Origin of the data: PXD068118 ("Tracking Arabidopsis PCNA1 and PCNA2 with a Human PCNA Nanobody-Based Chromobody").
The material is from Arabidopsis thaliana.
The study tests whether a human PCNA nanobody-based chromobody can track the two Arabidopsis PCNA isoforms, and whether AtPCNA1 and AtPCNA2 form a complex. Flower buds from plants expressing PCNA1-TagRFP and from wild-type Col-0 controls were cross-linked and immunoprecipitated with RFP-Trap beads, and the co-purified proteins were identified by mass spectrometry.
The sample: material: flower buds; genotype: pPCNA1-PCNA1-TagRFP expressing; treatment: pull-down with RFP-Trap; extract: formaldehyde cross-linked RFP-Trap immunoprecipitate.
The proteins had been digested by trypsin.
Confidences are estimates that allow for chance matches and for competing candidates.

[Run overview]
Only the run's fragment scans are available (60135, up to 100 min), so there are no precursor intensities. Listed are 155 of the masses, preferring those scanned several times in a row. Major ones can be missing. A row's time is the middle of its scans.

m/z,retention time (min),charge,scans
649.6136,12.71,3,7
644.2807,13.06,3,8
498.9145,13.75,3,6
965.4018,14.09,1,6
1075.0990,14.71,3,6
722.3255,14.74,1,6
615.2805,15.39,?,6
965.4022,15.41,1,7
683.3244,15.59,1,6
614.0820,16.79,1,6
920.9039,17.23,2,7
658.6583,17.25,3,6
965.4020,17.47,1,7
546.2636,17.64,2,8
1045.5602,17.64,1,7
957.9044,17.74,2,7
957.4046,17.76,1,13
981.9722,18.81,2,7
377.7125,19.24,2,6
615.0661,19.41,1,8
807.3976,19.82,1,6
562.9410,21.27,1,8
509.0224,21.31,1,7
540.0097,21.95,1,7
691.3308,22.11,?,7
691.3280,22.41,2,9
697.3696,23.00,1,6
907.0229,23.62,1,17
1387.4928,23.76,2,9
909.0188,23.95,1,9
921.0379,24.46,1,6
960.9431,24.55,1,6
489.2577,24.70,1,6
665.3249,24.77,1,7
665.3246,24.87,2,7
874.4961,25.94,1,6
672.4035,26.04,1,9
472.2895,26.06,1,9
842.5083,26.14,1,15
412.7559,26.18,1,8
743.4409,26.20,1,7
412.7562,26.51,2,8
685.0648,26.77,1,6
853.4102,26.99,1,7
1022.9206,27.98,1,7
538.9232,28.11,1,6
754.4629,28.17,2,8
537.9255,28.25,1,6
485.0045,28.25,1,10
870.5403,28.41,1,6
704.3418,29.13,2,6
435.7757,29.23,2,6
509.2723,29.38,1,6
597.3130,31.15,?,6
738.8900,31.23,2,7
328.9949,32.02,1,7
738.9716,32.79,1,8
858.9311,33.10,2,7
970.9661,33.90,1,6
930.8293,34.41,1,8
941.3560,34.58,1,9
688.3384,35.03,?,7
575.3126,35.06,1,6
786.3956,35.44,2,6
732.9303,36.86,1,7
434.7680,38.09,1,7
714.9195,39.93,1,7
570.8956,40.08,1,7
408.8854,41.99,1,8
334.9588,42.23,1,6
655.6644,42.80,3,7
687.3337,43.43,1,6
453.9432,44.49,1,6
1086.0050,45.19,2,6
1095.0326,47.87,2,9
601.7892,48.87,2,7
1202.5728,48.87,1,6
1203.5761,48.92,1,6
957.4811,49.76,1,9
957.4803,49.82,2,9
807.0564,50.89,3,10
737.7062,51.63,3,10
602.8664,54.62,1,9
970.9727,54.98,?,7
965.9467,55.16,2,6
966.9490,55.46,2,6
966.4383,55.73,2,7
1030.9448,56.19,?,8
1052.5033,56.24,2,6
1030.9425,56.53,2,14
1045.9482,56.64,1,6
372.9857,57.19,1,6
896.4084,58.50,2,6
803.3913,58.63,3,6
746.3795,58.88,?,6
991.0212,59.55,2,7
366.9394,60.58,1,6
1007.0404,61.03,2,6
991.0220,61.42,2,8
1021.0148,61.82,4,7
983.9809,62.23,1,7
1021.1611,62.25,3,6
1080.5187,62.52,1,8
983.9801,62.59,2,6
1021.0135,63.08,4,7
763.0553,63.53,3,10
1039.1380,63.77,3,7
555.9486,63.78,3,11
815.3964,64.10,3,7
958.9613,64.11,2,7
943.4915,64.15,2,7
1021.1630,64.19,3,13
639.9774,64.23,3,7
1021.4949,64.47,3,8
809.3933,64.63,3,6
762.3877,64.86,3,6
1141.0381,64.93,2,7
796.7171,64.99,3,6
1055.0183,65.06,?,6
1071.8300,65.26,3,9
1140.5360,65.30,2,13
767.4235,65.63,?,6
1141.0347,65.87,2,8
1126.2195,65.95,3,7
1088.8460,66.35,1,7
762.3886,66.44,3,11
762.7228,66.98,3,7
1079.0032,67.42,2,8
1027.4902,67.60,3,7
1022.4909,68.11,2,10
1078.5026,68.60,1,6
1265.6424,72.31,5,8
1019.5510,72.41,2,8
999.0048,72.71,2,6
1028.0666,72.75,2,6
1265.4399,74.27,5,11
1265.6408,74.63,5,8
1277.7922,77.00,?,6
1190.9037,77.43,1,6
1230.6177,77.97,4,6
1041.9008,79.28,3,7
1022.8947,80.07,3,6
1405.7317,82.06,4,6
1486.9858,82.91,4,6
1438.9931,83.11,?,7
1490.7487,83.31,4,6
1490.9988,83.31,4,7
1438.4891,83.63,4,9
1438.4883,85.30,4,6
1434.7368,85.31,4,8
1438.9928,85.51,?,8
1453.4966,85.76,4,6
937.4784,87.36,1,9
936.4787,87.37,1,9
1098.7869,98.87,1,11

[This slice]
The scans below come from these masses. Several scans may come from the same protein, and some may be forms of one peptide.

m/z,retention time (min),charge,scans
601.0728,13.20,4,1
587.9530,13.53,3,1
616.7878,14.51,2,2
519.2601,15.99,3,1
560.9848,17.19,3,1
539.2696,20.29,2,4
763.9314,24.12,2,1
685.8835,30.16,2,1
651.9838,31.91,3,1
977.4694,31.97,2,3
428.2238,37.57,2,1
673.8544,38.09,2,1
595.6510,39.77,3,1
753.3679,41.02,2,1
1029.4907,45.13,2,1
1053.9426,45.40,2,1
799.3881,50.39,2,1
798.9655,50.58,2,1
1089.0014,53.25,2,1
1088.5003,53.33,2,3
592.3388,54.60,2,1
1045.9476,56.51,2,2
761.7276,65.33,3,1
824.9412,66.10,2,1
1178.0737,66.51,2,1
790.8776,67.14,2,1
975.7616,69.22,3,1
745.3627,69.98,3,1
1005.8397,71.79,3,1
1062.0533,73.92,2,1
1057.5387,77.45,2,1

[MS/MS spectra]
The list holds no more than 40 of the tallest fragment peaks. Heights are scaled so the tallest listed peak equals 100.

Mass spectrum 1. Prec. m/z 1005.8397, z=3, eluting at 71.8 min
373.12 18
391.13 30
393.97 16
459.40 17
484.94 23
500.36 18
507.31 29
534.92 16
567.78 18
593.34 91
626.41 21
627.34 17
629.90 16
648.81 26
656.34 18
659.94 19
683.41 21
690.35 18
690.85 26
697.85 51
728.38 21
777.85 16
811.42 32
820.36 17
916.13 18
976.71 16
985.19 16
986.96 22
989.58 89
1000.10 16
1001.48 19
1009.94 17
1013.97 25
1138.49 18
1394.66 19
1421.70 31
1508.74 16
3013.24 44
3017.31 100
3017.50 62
Peak labels: 593.34 = y5, 989.58 = y9, 690.35 = y12++ +M[Oxidation]NE, 1508.74 = y13 +E, 811.42 = y14++ +I, 1394.66 = b13, 697.85 = b13++, 1013.97 = b18++, 391.13 = internal EM[Oxidation]N, 690.85 = y12++ 13C
Rank 1: [Gln->pyro-Glu]-QNTTVDKPEDAIVIEM[Oxidation]NEPVSLSFALR
How sure: low
Source protein: Proliferating cell nuclear antigen 2 (PCNA2, Q9ZW35), if the peptide is right

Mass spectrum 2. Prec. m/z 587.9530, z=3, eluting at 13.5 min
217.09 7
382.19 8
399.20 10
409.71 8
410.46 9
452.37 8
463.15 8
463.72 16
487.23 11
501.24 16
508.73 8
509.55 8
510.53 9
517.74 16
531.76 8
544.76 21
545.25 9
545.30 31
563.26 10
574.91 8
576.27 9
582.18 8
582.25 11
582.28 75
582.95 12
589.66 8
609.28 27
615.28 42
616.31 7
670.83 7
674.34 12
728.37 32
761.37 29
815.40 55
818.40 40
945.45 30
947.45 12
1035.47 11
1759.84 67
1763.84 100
Peak labels: none
Rank 1: unassigned

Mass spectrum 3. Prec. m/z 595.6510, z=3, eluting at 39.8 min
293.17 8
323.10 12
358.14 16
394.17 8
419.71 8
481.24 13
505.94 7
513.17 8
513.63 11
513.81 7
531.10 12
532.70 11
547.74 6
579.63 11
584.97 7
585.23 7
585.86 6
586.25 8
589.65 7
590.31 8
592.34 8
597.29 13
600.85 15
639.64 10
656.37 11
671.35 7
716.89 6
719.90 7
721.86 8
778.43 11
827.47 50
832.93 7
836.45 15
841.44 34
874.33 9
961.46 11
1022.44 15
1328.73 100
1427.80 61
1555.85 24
Peak labels: 827.47 = y8, 1328.73 = y12, 1427.80 = y13 +V, 1555.85 = y14 +Q, 778.43 = y14++, 358.14 = b3 +NDQ, 586.25 = b5 +VE, 656.37 = y6-NH3, 589.65 = p-H2O+++
Rank 1: NDQVELMKPGATVNLR
How sure: fairly high
Source protein: Expressed protein (At2g33845, Q8RYC3)

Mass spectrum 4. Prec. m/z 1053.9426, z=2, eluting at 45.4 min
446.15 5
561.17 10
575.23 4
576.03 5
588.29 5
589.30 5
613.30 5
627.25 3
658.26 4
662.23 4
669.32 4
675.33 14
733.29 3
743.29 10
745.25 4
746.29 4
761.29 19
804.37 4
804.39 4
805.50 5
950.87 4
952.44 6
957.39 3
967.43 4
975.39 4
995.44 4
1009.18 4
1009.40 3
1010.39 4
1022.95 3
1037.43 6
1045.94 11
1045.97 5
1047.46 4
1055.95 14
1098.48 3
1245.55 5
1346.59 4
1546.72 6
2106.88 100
Peak labels: 588.29 = y5, 675.33 = y6 +S, 804.37 = y7 +E, 1098.48 = y9 +M[Oxidation]F, 1245.55 = y10 +F, 1346.59 = y11 +T, 1546.72 = y13 +TV, 446.15 = b5, 561.17 = b6 +D, 662.23 = b7 +T, 761.29 = b8 +V, 1009.40 = b10 +TF, 743.29 = b8-H2O, 2106.88 = p
Rank 1: ADDGSDTVTFM[Oxidation]FESPTQDK
How sure: high
Source protein: Proliferating cell nuclear antigen 2 (PCNA2, Q9ZW35)

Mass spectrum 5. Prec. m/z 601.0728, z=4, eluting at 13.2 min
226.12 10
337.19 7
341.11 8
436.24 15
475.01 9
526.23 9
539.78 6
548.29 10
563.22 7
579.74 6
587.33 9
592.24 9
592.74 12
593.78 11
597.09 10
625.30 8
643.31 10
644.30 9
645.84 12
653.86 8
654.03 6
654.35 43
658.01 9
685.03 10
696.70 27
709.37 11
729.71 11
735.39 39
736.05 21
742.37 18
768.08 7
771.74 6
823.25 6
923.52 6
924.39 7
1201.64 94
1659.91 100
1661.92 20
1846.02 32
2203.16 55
Peak labels: 923.52 = y8, 653.86 = y13++, 436.24 = y13+++, 1659.91 = y16 +PQK, 1846.02 = y18 +SV, 654.03 = y19+++ +N, 696.70 = y20+++ +Q, 2203.16 = y21 +D, 768.08 = y22+++ +V, 643.31 = b6, 742.37 = b7 +V, 548.29 = b10++ +PQK, 625.30 = b6-H2O, 539.78 = b10-NH3++
Rank 1: VVDQNSVPQKPGAASSSHLRPAR
How sure: fairly high
Source protein: Expressed protein (At2g33845, Q8RYC3)

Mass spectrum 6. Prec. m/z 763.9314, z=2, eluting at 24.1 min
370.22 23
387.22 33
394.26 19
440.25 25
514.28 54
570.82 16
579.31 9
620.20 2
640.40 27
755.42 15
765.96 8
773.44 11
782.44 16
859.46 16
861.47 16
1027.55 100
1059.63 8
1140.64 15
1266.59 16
Peak labels: 859.46 = y8, 1027.55 = y10 +PA, 514.28 = y10++, 1140.64 = y11 +L, 570.82 = y11++, 387.22 = b4, 755.42 = b8
Rank 1: IATTLPASAPDSVKR
How sure: fairly high
Source protein: T3F20.1 protein (T3F20.1, Q9LPI3)

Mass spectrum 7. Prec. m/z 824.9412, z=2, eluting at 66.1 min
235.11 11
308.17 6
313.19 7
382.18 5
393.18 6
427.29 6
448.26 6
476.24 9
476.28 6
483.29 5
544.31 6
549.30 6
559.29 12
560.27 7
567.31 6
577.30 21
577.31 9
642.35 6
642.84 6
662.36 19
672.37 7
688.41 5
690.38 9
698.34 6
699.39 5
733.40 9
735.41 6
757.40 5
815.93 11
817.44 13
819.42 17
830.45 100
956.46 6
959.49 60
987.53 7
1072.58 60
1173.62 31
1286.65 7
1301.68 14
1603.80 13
Peak labels: 476.28 = y4, 662.36 = y5 +W, 733.40 = y6 +A, 830.45 = y7 +P, 959.49 = y8 +E, 1072.58 = y9 +L, 1173.62 = y10 +T, 1301.68 = y11 +Q, 235.11 = b2 +YA, 476.24 = b4 +LQ, 577.30 = b5 +T, 690.38 = b6 +L, 819.42 = b7 +E, 987.53 = b9 +PA, 642.35 = y11-H2O++, 642.84 = y11-NH3++, 559.29 = b5-H2O, 560.27 = b5-NH3, 672.37 = b6-H2O, 448.26 = a4, 549.30 = a5, 815.93 = p-H2O++
Rank 1: YALQTLEPAWITSR
How sure: high
Source protein: Large ribosomal subunit protein uL16c (rpl16, P56793) (or a close relative)

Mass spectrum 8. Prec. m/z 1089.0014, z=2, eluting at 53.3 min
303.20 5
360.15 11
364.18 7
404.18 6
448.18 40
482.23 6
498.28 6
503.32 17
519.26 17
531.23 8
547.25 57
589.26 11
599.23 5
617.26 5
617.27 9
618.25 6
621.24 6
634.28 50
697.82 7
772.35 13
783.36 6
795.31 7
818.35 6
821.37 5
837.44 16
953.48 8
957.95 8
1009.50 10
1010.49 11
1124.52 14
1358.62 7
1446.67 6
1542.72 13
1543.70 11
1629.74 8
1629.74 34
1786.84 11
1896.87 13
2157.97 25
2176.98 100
Peak labels: 303.20 = y3 +GVK, 503.32 = y5 +SI, 837.44 = y8 +GNY, 1009.50 = y10 +GN[Deamidated], 1124.52 = y11 +D, 1358.62 = y13 +SF, 1542.72 = y15 +PS, 1629.74 = y16 +S, 448.18 = b4, 547.25 = b5 +V, 634.28 = b6 +S, 1896.87 = y19-NH3, 617.26 = b6-NH3, 519.26 = a5, 618.25 = b6-NH3 13C
Rank 1: DFQGVSPSSFDGN[Deamidated]GNYSIGVK as its M+1 isotope
How sure: fairly high
Source protein: Large ribosomal subunit protein uL5c (RPL5, O04603)

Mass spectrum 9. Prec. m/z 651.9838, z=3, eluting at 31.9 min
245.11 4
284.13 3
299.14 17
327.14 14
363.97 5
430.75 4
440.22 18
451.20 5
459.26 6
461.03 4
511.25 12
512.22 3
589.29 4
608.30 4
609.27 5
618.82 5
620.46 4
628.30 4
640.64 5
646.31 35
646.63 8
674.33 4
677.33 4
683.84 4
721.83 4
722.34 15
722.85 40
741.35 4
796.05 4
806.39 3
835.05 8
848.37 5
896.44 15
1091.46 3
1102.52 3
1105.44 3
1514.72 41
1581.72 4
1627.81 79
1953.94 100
Peak labels: 245.11 = y2 +PE, 589.29 = y5 +DTK, 1105.44 = y9, 722.34 = y12++ +PKI, 1514.72 = y13 +A, 1627.81 = y14 +L, 327.14 = b2 +YY, 440.22 = b3 +L, 511.25 = b4 +A, 608.30 = b5 +P, 618.82 = b10++, 1581.72 = b13 +EDT, 674.33 = b11-H2O++, 299.14 = a2, 646.31 = p-NH3+++, 1953.94 = p
Rank 1: YYLAPKIEEEEDTKPE
How sure: high
Source protein: Proliferating cell nuclear antigen 2 (PCNA2, Q9ZW35)

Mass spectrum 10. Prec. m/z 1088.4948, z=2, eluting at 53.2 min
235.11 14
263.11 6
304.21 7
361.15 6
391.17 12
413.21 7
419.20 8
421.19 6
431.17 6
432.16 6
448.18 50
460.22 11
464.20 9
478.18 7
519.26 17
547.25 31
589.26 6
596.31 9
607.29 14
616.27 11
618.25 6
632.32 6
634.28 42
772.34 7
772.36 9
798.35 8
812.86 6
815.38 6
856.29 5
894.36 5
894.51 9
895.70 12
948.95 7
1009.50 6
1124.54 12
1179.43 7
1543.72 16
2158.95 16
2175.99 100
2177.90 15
Peak labels: 1009.50 = y10, 1124.54 = y11 +D, 815.38 = y16++, 263.11 = b2 +DF, 391.17 = b3 +Q, 448.18 = b4 +G, 547.25 = b5 +V, 634.28 = b6 +S, 948.95 = y19-NH3++, 431.17 = b4-NH3, 616.27 = b6-H2O, 235.11 = a2, 519.26 = a5, 2175.99 = p, 419.20 = internal PSSF
Rank 1: DFQGVSPSSFDGN[Deamidated]GNYSIGVK
How sure: medium
Not ruled out: DFQGVSPSSFDGNGN[Deamidated]YSIGVK - very low
The doubt is over which residue is modified.
Source protein: Large ribosomal subunit protein uL5c (RPL5, O04603)

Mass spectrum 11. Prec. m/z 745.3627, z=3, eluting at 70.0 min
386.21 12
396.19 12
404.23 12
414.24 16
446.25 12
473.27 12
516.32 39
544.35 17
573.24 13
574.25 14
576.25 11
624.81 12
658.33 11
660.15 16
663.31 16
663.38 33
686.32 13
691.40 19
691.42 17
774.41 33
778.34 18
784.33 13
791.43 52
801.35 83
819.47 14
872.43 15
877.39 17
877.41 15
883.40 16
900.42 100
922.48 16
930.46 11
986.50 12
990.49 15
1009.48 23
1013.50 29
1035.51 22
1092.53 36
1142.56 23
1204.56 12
Peak labels: none
Rank 1: unknown

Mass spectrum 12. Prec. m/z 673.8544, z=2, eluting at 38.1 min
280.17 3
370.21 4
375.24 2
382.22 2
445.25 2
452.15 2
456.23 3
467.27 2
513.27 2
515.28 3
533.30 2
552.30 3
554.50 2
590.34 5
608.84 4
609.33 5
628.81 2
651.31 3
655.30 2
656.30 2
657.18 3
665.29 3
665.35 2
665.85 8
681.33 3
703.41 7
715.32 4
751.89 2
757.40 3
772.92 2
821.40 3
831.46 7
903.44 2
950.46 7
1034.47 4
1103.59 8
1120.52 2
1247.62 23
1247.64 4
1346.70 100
Peak labels: 375.24 = y3 +TVR, 533.30 = y5 +GT, 590.34 = y6 +G, 703.41 = y7 +L, 831.46 = y8 +Q, 757.40 = b7, 665.35 = p-NH3++
Rank 1: MLN[Deamidated]GVQLGGTTVR
How sure: low
Source protein: Polyadenylate-binding protein RBP45B (RBP45B, Q9SAB3), if the peptide is right

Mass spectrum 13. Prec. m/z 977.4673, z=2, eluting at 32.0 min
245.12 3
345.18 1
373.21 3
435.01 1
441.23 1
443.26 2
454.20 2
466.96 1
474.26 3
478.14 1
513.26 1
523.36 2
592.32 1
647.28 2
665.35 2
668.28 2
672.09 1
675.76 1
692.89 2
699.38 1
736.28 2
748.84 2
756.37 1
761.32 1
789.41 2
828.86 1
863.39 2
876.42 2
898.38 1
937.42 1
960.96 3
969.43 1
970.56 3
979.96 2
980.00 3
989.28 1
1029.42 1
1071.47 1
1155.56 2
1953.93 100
Peak labels: 245.12 = y2 +PE, 373.21 = y3 +K, 474.26 = y4 +T, 1953.93 = p
Rank 1: YYLAPKIEEEEDTKPE
How sure: low
Source protein: Proliferating cell nuclear antigen 2 (PCNA2, Q9ZW35), if the peptide is right

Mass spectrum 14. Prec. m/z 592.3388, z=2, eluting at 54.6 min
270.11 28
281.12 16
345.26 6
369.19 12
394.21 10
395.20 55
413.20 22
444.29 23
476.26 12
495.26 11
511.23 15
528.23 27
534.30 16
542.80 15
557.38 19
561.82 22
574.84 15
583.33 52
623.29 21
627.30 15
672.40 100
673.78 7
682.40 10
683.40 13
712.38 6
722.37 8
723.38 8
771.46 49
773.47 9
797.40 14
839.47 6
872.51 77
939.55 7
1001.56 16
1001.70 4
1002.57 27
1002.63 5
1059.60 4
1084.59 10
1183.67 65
Peak labels: none
Rank 1: none found

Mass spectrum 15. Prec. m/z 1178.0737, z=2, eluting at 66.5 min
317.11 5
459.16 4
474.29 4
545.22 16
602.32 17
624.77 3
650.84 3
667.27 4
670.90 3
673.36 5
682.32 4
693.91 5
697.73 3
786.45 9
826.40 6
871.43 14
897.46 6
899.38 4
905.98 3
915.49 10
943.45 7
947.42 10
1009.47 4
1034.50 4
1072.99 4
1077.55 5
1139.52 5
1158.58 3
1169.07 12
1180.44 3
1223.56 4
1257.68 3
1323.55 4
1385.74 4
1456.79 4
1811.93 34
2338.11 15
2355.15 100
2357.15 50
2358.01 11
Peak labels: 602.32 = y5, 673.36 = y6 +A, 786.45 = y7 +I, 915.49 = y8 +E, 1257.68 = y11 +QTL, 1385.74 = y12 +Q, 1456.79 = y13 +A, 905.98 = y16++ +PQE, 1077.55 = y19++ +DID, 317.11 = b3 +NSD, 545.22 = b5 +ID, 899.38 = b8 +PQE, 897.46 = y16-NH3++, 1169.07 = p-H2O++, 2355.15 = p
Rank 1: NSDIDPQEAQQTLEIAEANLR
How sure: high
Source protein: ATP synthase epsilon chain, chloroplastic (atpE, P09468)

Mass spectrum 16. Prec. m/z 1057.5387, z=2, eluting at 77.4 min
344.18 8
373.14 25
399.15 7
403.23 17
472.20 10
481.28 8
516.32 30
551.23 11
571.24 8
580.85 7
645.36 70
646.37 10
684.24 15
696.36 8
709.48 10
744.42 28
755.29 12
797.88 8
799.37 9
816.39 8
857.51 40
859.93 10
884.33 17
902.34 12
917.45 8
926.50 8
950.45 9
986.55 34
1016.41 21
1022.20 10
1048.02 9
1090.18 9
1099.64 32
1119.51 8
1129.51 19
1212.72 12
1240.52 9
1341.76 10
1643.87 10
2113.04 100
Peak labels: 403.23 = y3 +EVR, 516.32 = y4 +L, 645.36 = y5 +E, 744.42 = y6 +V, 857.51 = y7 +L, 986.55 = y8 +E, 1099.64 = y9 +L, 1212.72 = y10 +L, 1341.76 = y11 +E, 373.14 = b3 +EDQ, 472.20 = b4 +V, 902.34 = b8, 926.50 = y16-H2O++, 684.24 = b6-H2O, 755.29 = b7-H2O, 884.33 = b8-H2O, 1240.52 = b11-NH3
Rank 1: EDQVDDAELLELVELEVR
How sure: high
Source protein: Elongation factor Tu, chloroplastic (TUFA, P17745)

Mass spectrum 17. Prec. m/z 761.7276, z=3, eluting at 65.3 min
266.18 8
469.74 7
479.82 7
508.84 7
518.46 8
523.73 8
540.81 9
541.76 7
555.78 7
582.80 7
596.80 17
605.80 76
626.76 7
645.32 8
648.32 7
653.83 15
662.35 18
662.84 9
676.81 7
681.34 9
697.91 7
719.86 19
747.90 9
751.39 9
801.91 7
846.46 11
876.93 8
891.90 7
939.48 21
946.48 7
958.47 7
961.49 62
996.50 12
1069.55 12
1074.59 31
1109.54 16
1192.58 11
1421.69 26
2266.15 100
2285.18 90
Peak labels: none
Rank 1: unidentified

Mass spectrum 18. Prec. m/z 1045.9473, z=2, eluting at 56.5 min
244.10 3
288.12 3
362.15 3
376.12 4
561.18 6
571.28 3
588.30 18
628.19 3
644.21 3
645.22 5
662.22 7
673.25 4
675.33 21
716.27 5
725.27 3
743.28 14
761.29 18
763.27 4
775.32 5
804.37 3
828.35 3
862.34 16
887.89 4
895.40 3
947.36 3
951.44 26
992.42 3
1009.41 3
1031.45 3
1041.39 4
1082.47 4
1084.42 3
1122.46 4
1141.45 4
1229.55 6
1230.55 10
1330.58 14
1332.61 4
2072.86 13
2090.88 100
Compared with scan 4, this peptide measures about 15.99 Da lighter. The peaks in common include scan 4's b6, b7, b8, b10, y5, y6 and y7. Moved by the same mass: scan 4's y10 to 1229.55, y11 to 1330.58.
Peak labels: 588.30 = y5, 675.33 = y6 +S, 804.37 = y7 +E, 951.44 = y8 +F, 1082.47 = y9 +M, 1229.55 = y10 +F, 1330.58 = y11 +T, 895.40 = y16++, 561.18 = b6, 662.22 = b7 +T, 761.29 = b8 +V, 862.34 = b9 +T, 1009.41 = b10 +F, 644.21 = b7-H2O, 743.28 = b8-H2O, 2090.88 = p
Rank 1: ADDGSDTVTFMFESPTQDK
How sure: high
Source protein: Proliferating cell nuclear antigen 2 (PCNA2, Q9ZW35)

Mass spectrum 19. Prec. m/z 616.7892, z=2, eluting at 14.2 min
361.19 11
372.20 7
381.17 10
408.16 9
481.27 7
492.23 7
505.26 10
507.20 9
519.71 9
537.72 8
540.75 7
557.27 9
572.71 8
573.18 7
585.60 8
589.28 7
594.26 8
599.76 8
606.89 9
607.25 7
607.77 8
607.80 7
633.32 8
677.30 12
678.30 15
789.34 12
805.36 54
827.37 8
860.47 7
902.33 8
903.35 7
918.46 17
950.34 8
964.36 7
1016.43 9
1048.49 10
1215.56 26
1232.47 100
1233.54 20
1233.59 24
Peak labels: 677.30 = y5, 805.36 = y6 +Q, 918.46 = y7 +L
Rank 1: GQELQNQMER
How sure: fairly high
Source protein: Uncharacterized protein (A0MEI5)

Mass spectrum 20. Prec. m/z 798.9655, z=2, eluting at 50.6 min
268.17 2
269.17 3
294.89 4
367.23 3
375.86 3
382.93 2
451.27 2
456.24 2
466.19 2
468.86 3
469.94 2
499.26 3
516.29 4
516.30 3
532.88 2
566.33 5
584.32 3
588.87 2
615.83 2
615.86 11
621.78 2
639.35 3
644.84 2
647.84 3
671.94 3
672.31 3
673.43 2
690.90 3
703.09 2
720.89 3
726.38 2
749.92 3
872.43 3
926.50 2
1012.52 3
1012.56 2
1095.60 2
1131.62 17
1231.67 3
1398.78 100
Peak labels: 673.43 = y6, 451.27 = y8++ +EV, 1131.62 = y10 +TE, 615.86 = y11++ +V, 1398.78 = y13 +PA, 367.23 = b4, 584.32 = b11++, 1012.56 = y9-H2O, 690.90 = y13-H2O++, 268.17 = internal VPA
Rank 1: VVPAVTEEVKDALVK
How sure: fairly high
Source protein: Eukaryotic translation initiation factor 2 subunit alpha homolog (At2g40290, Q9SIZ2)

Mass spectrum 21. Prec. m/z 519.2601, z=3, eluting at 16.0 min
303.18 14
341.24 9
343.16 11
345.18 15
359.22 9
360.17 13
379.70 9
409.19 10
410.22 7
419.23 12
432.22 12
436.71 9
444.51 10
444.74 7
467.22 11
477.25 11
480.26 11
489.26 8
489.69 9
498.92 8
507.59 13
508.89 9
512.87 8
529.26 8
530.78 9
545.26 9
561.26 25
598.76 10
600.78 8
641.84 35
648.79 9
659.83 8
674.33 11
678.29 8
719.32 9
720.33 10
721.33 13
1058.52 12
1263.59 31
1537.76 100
Peak labels: 303.18 = y3 +AGR, 432.22 = y4 +E, 561.26 = y5 +E, 719.32 = y7 +SA, 360.17 = y7++, 529.26 = y10++ +PQL, 641.84 = y12++ +PK, 419.23 = b8++, 410.22 = b8-H2O++, 489.26 = b10-H2O++
Rank 1: DGTPKPQLSAEEAGR
How sure: fairly high
Source protein: T3F20.1 protein (T3F20.1, Q9LPI3)

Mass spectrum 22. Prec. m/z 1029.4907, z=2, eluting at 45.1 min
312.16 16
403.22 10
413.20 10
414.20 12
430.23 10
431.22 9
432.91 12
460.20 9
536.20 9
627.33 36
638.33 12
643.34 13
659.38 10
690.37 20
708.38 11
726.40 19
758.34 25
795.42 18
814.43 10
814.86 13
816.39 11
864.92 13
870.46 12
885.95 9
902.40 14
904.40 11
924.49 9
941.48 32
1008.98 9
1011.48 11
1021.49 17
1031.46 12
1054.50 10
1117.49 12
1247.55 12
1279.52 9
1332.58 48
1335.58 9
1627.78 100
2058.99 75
Peak labels: 758.34 = y6, 902.40 = y8 +GS, 1117.49 = y10 +SQ, 1332.58 = y13 +SGA, 1627.78 = y16 +PVV, 864.92 = y17++ +T, 431.22 = b4, 627.33 = b6 +PV, 726.40 = b7 +V, 870.46 = b9 +SG, 941.48 = b10 +A, 312.16 = b3-H2O, 413.20 = b4-H2O, 708.38 = b7-H2O, 795.42 = b8-H2O
Rank 1: DLTTPVVSGASQGSGEYFSR
How sure: fairly high
Source protein: Protein ASPARTIC PROTEASE IN GUARD CELL 1 (ASPG1, Q9LS40)

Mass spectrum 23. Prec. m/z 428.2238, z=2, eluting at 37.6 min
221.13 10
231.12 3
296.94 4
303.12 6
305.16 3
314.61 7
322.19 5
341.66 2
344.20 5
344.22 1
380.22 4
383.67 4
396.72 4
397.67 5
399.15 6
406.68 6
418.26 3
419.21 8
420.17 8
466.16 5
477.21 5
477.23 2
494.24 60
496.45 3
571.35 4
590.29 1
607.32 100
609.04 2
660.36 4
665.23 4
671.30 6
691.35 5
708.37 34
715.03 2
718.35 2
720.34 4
Peak labels: 494.24 = y4, 607.32 = y5 +I, 708.37 = y6 +T, 477.23 = b4, 305.16 = y2-NH3, 477.21 = y4-NH3, 590.29 = y5-NH3, 231.12 = b2-H2O, 344.20 = b3-H2O, 419.21 = p-H2O++
Rank 1: FTIN[Deamidated]GFR
How sure: fairly high
Source protein: Expansin-A6 (EXPA6, Q38865)

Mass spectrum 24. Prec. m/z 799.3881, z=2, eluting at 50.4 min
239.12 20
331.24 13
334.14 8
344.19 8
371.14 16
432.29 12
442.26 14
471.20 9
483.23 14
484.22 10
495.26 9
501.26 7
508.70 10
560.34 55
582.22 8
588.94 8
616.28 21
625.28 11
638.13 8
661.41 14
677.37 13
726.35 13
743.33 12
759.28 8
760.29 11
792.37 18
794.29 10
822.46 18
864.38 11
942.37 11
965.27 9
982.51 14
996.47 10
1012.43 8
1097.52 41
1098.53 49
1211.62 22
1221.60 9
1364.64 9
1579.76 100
Peak labels: 331.24 = y3 +LAK, 432.29 = y4 +T, 560.34 = y5 +Q, 822.46 = y7 +YV, 982.51 = y8 +C[Carbamidomethyl], 1097.52 = y9 +D, 616.28 = b5, 726.35 = y12-H2O++, 239.12 = b2-H2O, 371.14 = b3-NH3, 483.23 = b4-H2O, 484.22 = b4-NH3, 759.28 = b6-NH3, 1098.53 = y9 13C
Rank 1: QQMIDC[Carbamidomethyl]YVQTLAK
How sure: high
Source protein: Multiple organellar RNA editing factor 5, chloroplastic/mitochondrial (MORF5, Q9C7Y2) (or a close relative)

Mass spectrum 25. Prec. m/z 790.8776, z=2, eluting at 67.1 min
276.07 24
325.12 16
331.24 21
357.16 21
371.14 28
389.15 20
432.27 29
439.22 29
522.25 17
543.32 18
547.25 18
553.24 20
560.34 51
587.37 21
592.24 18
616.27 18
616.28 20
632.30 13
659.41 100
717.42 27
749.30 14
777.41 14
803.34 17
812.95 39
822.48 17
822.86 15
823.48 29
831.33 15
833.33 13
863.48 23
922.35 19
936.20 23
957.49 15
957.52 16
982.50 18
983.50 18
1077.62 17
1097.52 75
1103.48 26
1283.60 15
Relative to scan 24, this peptide measures about 17.02 Da lighter. Recurring here: that scan's y3, y5, y7, y8 and y9.
Peak labels: 331.24 = y3 +LAK, 432.27 = y4 +T, 560.34 = y5 +Q, 659.41 = y6 +V, 822.48 = y7 +Y, 982.50 = y8 +C[Carbamidomethyl], 1097.52 = y9 +D, 371.14 = b3 +[Gln->pyro-Glu]-QQM, 922.35 = b7, 543.32 = y5-NH3, 389.15 = internal IDC[Carbamidomethyl], 983.50 = y8 13C
Rank 1: [Gln->pyro-Glu]-QQMIDC[Carbamidomethyl]YVQTLAK
How sure: high
Source protein: Multiple organellar RNA editing factor 5, chloroplastic/mitochondrial (MORF5, Q9C7Y2) (or a close relative)

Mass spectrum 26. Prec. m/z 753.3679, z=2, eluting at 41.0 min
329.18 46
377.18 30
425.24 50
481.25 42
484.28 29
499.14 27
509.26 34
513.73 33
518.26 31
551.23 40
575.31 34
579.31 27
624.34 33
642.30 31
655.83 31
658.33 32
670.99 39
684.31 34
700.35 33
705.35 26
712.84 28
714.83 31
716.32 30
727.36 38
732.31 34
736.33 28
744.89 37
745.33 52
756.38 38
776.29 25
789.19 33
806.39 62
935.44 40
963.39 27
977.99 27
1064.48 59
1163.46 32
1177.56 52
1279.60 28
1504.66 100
Peak labels: 806.39 = y8, 935.44 = y9 +E, 1064.48 = y10 +E, 1177.56 = y11 +L, 329.18 = b3 +TQV, 700.35 = b6 +LEE, 425.24 = b4-NH3
Rank 1: TQVLEELDSAADSK
How sure: fairly high
Source protein: YTH domain-containing family protein (At3g13060, A0A384LL64)

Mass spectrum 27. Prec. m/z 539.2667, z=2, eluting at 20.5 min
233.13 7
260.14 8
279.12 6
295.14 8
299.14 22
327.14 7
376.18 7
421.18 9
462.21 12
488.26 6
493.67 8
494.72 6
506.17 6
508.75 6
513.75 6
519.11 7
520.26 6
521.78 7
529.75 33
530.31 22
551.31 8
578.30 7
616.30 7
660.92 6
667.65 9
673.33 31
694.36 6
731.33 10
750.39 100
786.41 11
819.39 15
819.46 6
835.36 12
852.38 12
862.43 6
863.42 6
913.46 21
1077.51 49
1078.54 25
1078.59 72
Peak labels: 530.31 = y5, 750.39 = y7 +GY, 913.46 = y8 +Y, 327.14 = b2 +YY, 299.14 = a2, 529.75 = p-H2O++
Rank 1: YYGYGGQIR as its M+1 isotope
How sure: low
Source protein: GTPase ERA-like, chloroplastic (At5g66470, Q8VZ74), if the peptide is right

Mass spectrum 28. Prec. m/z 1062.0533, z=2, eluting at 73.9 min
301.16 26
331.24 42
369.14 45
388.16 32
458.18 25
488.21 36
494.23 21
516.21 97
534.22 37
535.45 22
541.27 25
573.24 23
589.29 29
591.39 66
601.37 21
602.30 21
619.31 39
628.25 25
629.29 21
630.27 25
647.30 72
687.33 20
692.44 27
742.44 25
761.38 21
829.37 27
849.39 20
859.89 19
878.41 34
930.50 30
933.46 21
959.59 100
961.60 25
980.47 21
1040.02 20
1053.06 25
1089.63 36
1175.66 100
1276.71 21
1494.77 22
Peak labels: 591.39 = y5, 692.44 = y6 +T, 959.59 = y9 +PGI, 1175.66 = y11 +SE, 1276.71 = y12 +T, 534.22 = b4, 647.30 = b5 +I, 369.14 = b3-H2O, 516.21 = b4-H2O, 629.29 = b5-H2O, 630.27 = b5-NH3, 829.37 = b7-H2O, 619.31 = a5
Rank 1: EQEFIEATSEPGITFLLAK
How sure: fairly high
Source protein: Aspartic proteinase A3 (APA3, Q9XEC4)

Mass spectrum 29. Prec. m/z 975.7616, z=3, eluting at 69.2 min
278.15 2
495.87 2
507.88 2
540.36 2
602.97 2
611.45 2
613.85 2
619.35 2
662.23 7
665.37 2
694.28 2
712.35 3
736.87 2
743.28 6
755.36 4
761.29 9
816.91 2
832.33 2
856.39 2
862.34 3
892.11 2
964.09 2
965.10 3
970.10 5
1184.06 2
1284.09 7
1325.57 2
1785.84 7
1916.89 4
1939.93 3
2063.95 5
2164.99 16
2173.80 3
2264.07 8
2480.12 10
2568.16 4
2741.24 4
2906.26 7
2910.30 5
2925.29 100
Relative to scan 18, this peptide measures about 834.38 Da heavier. Recurring here: that scan's b7, b8 and b9. Moved by the same mass: that scan's y8 to 1785.84 (y15 here), y9 to 1916.89 (y16 here), y10 to 2063.95 (y17 here), y11 to 2164.99 (y18 here).
Peak labels: 278.15 = y2 +MK, 755.36 = y13++, 1785.84 = y15 +FE, 1916.89 = y16 +M, 2063.95 = y17 +F, 2164.99 = y18 +T, 2264.07 = y19 +V, 2480.12 = y21 +DT, 1284.09 = y22++ +S, 662.23 = b7, 761.29 = b8 +V, 862.34 = b9 +T, 743.28 = b8-H2O, 970.10 = p-NH3+++, 2925.29 = p
Rank 1: ADDGSDTVTFMFESPTQDKIADFEMK
How sure: fairly high
Source protein: Proliferating cell nuclear antigen 2 (PCNA2, Q9ZW35)

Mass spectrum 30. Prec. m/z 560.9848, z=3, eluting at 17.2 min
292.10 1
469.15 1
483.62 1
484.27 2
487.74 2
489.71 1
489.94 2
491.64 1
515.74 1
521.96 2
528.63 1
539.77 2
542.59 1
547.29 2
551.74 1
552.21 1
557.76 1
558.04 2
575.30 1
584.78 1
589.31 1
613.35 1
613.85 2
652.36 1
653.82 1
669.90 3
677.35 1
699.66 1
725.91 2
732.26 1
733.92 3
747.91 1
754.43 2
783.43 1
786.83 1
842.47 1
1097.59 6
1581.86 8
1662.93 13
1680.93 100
Peak labels: 842.47 = y8, 1097.59 = y11 +PGT, 613.35 = y12++ +K, 669.90 = y13++ +L, 733.92 = y14++ +Q, 1581.86 = y15 +D, 1680.93 = p, 613.85 = y12++ 13C
Rank 1: VDQLKPGTSGHTLTVK
How sure: fairly high
Source protein: Expressed protein (At2g33845, Q8RYC3)

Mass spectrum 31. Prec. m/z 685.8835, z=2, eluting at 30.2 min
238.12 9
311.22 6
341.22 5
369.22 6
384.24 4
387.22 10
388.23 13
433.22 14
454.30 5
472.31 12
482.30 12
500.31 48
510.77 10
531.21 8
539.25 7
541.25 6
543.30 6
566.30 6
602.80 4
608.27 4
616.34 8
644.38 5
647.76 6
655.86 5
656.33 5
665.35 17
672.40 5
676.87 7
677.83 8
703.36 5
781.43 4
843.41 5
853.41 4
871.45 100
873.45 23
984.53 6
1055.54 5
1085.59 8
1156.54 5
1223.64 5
Compared with scan 6, the neutral mass is about 156.10 Da lighter. The peaks in common include that scan's b4. Moved by the same mass: that scan's y8 to 703.36 (y7 here), y10 to 871.45 (y9 here), y11 to 984.53 (y10 here).
Peak labels: 616.34 = y6, 703.36 = y7 +S, 871.45 = y9 +PA, 984.53 = y10 +L, 1085.59 = y11 +T, 543.30 = y11++, 387.22 = b4, 500.31 = b5 +L, 482.30 = b5-H2O, 472.31 = a5, 676.87 = p-H2O++, 539.25 = internal PASAPD
Rank 1: IATTLPASAPDSVK
How sure: fairly high
Source protein: T3F20.1 protein (T3F20.1, Q9LPI3)

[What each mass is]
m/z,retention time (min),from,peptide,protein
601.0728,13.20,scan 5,VVDQNSVPQKPGAASSSHLRPAR,Expressed protein (Q8RYC3)
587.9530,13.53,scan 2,unlabelled,-
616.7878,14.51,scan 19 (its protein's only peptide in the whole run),GQELQNQMER,Uncharacterized protein (A0MEI5) (rests on one peptide)
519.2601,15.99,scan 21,DGTPKPQLSAEEAGR,T3F20.1
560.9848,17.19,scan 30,VDQLKPGTSGHTLTVK,Expressed protein (Q8RYC3)
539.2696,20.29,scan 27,YYGYGGQIR as its M+1 isotope (uncertain),"At5g66470, if the peptide is right"
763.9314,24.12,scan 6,IATTLPASAPDSVKR,T3F20.1
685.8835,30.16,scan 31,IATTLPASAPDSVK,T3F20.1
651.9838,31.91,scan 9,YYLAPKIEEEEDTKPE,PCNA2
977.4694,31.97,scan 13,YYLAPKIEEEEDTKPE (uncertain),"PCNA2, if the peptide is right"
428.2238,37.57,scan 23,FTIN[Deamidated]GFR,EXPA6
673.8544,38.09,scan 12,MLN[Deamidated]GVQLGGTTVR (uncertain),"RBP45B, if the peptide is right"
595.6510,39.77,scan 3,NDQVELMKPGATVNLR,Expressed protein (Q8RYC3)
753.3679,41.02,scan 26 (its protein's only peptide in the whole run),TQVLEELDSAADSK,YTH domain-containing family protein (A0A384LL64) (rests on one peptide)
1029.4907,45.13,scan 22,DLTTPVVSGASQGSGEYFSR,ASPG1
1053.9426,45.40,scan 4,ADDGSDTVTFM[Oxidation]FESPTQDK,PCNA2
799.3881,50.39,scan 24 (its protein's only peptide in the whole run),QQMIDC[Carbamidomethyl]YVQTLAK,MORF5 (or a close relative) (rests on one peptide)
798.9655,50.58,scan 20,VVPAVTEEVKDALVK,At2g40290
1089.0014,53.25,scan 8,DFQGVSPSSFDGN[Deamidated]GNYSIGVK as its M+1 isotope,RPL5
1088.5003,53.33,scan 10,DFQGVSPSSFDGN[Deamidated]GNYSIGVK (site uncertain),RPL5
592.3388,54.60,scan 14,unlabelled,-
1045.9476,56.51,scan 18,ADDGSDTVTFMFESPTQDK,PCNA2
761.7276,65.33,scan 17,unlabelled,-
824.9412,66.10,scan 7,YALQTLEPAWITSR,rpl16 (or a close relative)
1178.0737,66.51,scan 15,NSDIDPQEAQQTLEIAEANLR,atpE
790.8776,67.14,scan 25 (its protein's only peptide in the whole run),[Gln->pyro-Glu]-QQMIDC[Carbamidomethyl]YVQTLAK,MORF5 (or a close relative) (rests on one peptide)
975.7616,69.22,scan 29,ADDGSDTVTFMFESPTQDKIADFEMK,PCNA2
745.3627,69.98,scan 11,unlabelled,-
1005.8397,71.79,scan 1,[Gln->pyro-Glu]-QNTTVDKPEDAIVIEM[Oxidation]NEPVSLSFALR (uncertain),"PCNA2, if the peptide is right"
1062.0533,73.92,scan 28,EQEFIEATSEPGITFLLAK,APA3
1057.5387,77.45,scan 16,EDQVDDAELLELVELEVR,TUFA

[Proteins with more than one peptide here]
- Scans 3, 5 and 30: 3 peptides of Expressed protein (At2g33845, Q8RYC3). These scans cover residues 60-98 and 117-132 of its 182 residues.
- Scans 4, 9, 18 and 29: 3 peptides of Proliferating cell nuclear antigen 2 (PCNA2, Q9ZW35). These scans cover residues 92-117 and 249-264 of its 264 residues. Scans 1 and 13 may belong here too.
- Scans 6, 21 and 31: 3 peptides of T3F20.1 protein (T3F20.1, Q9LPI3). These scans cover residues 567-581 and 779-793 of its 829 residues.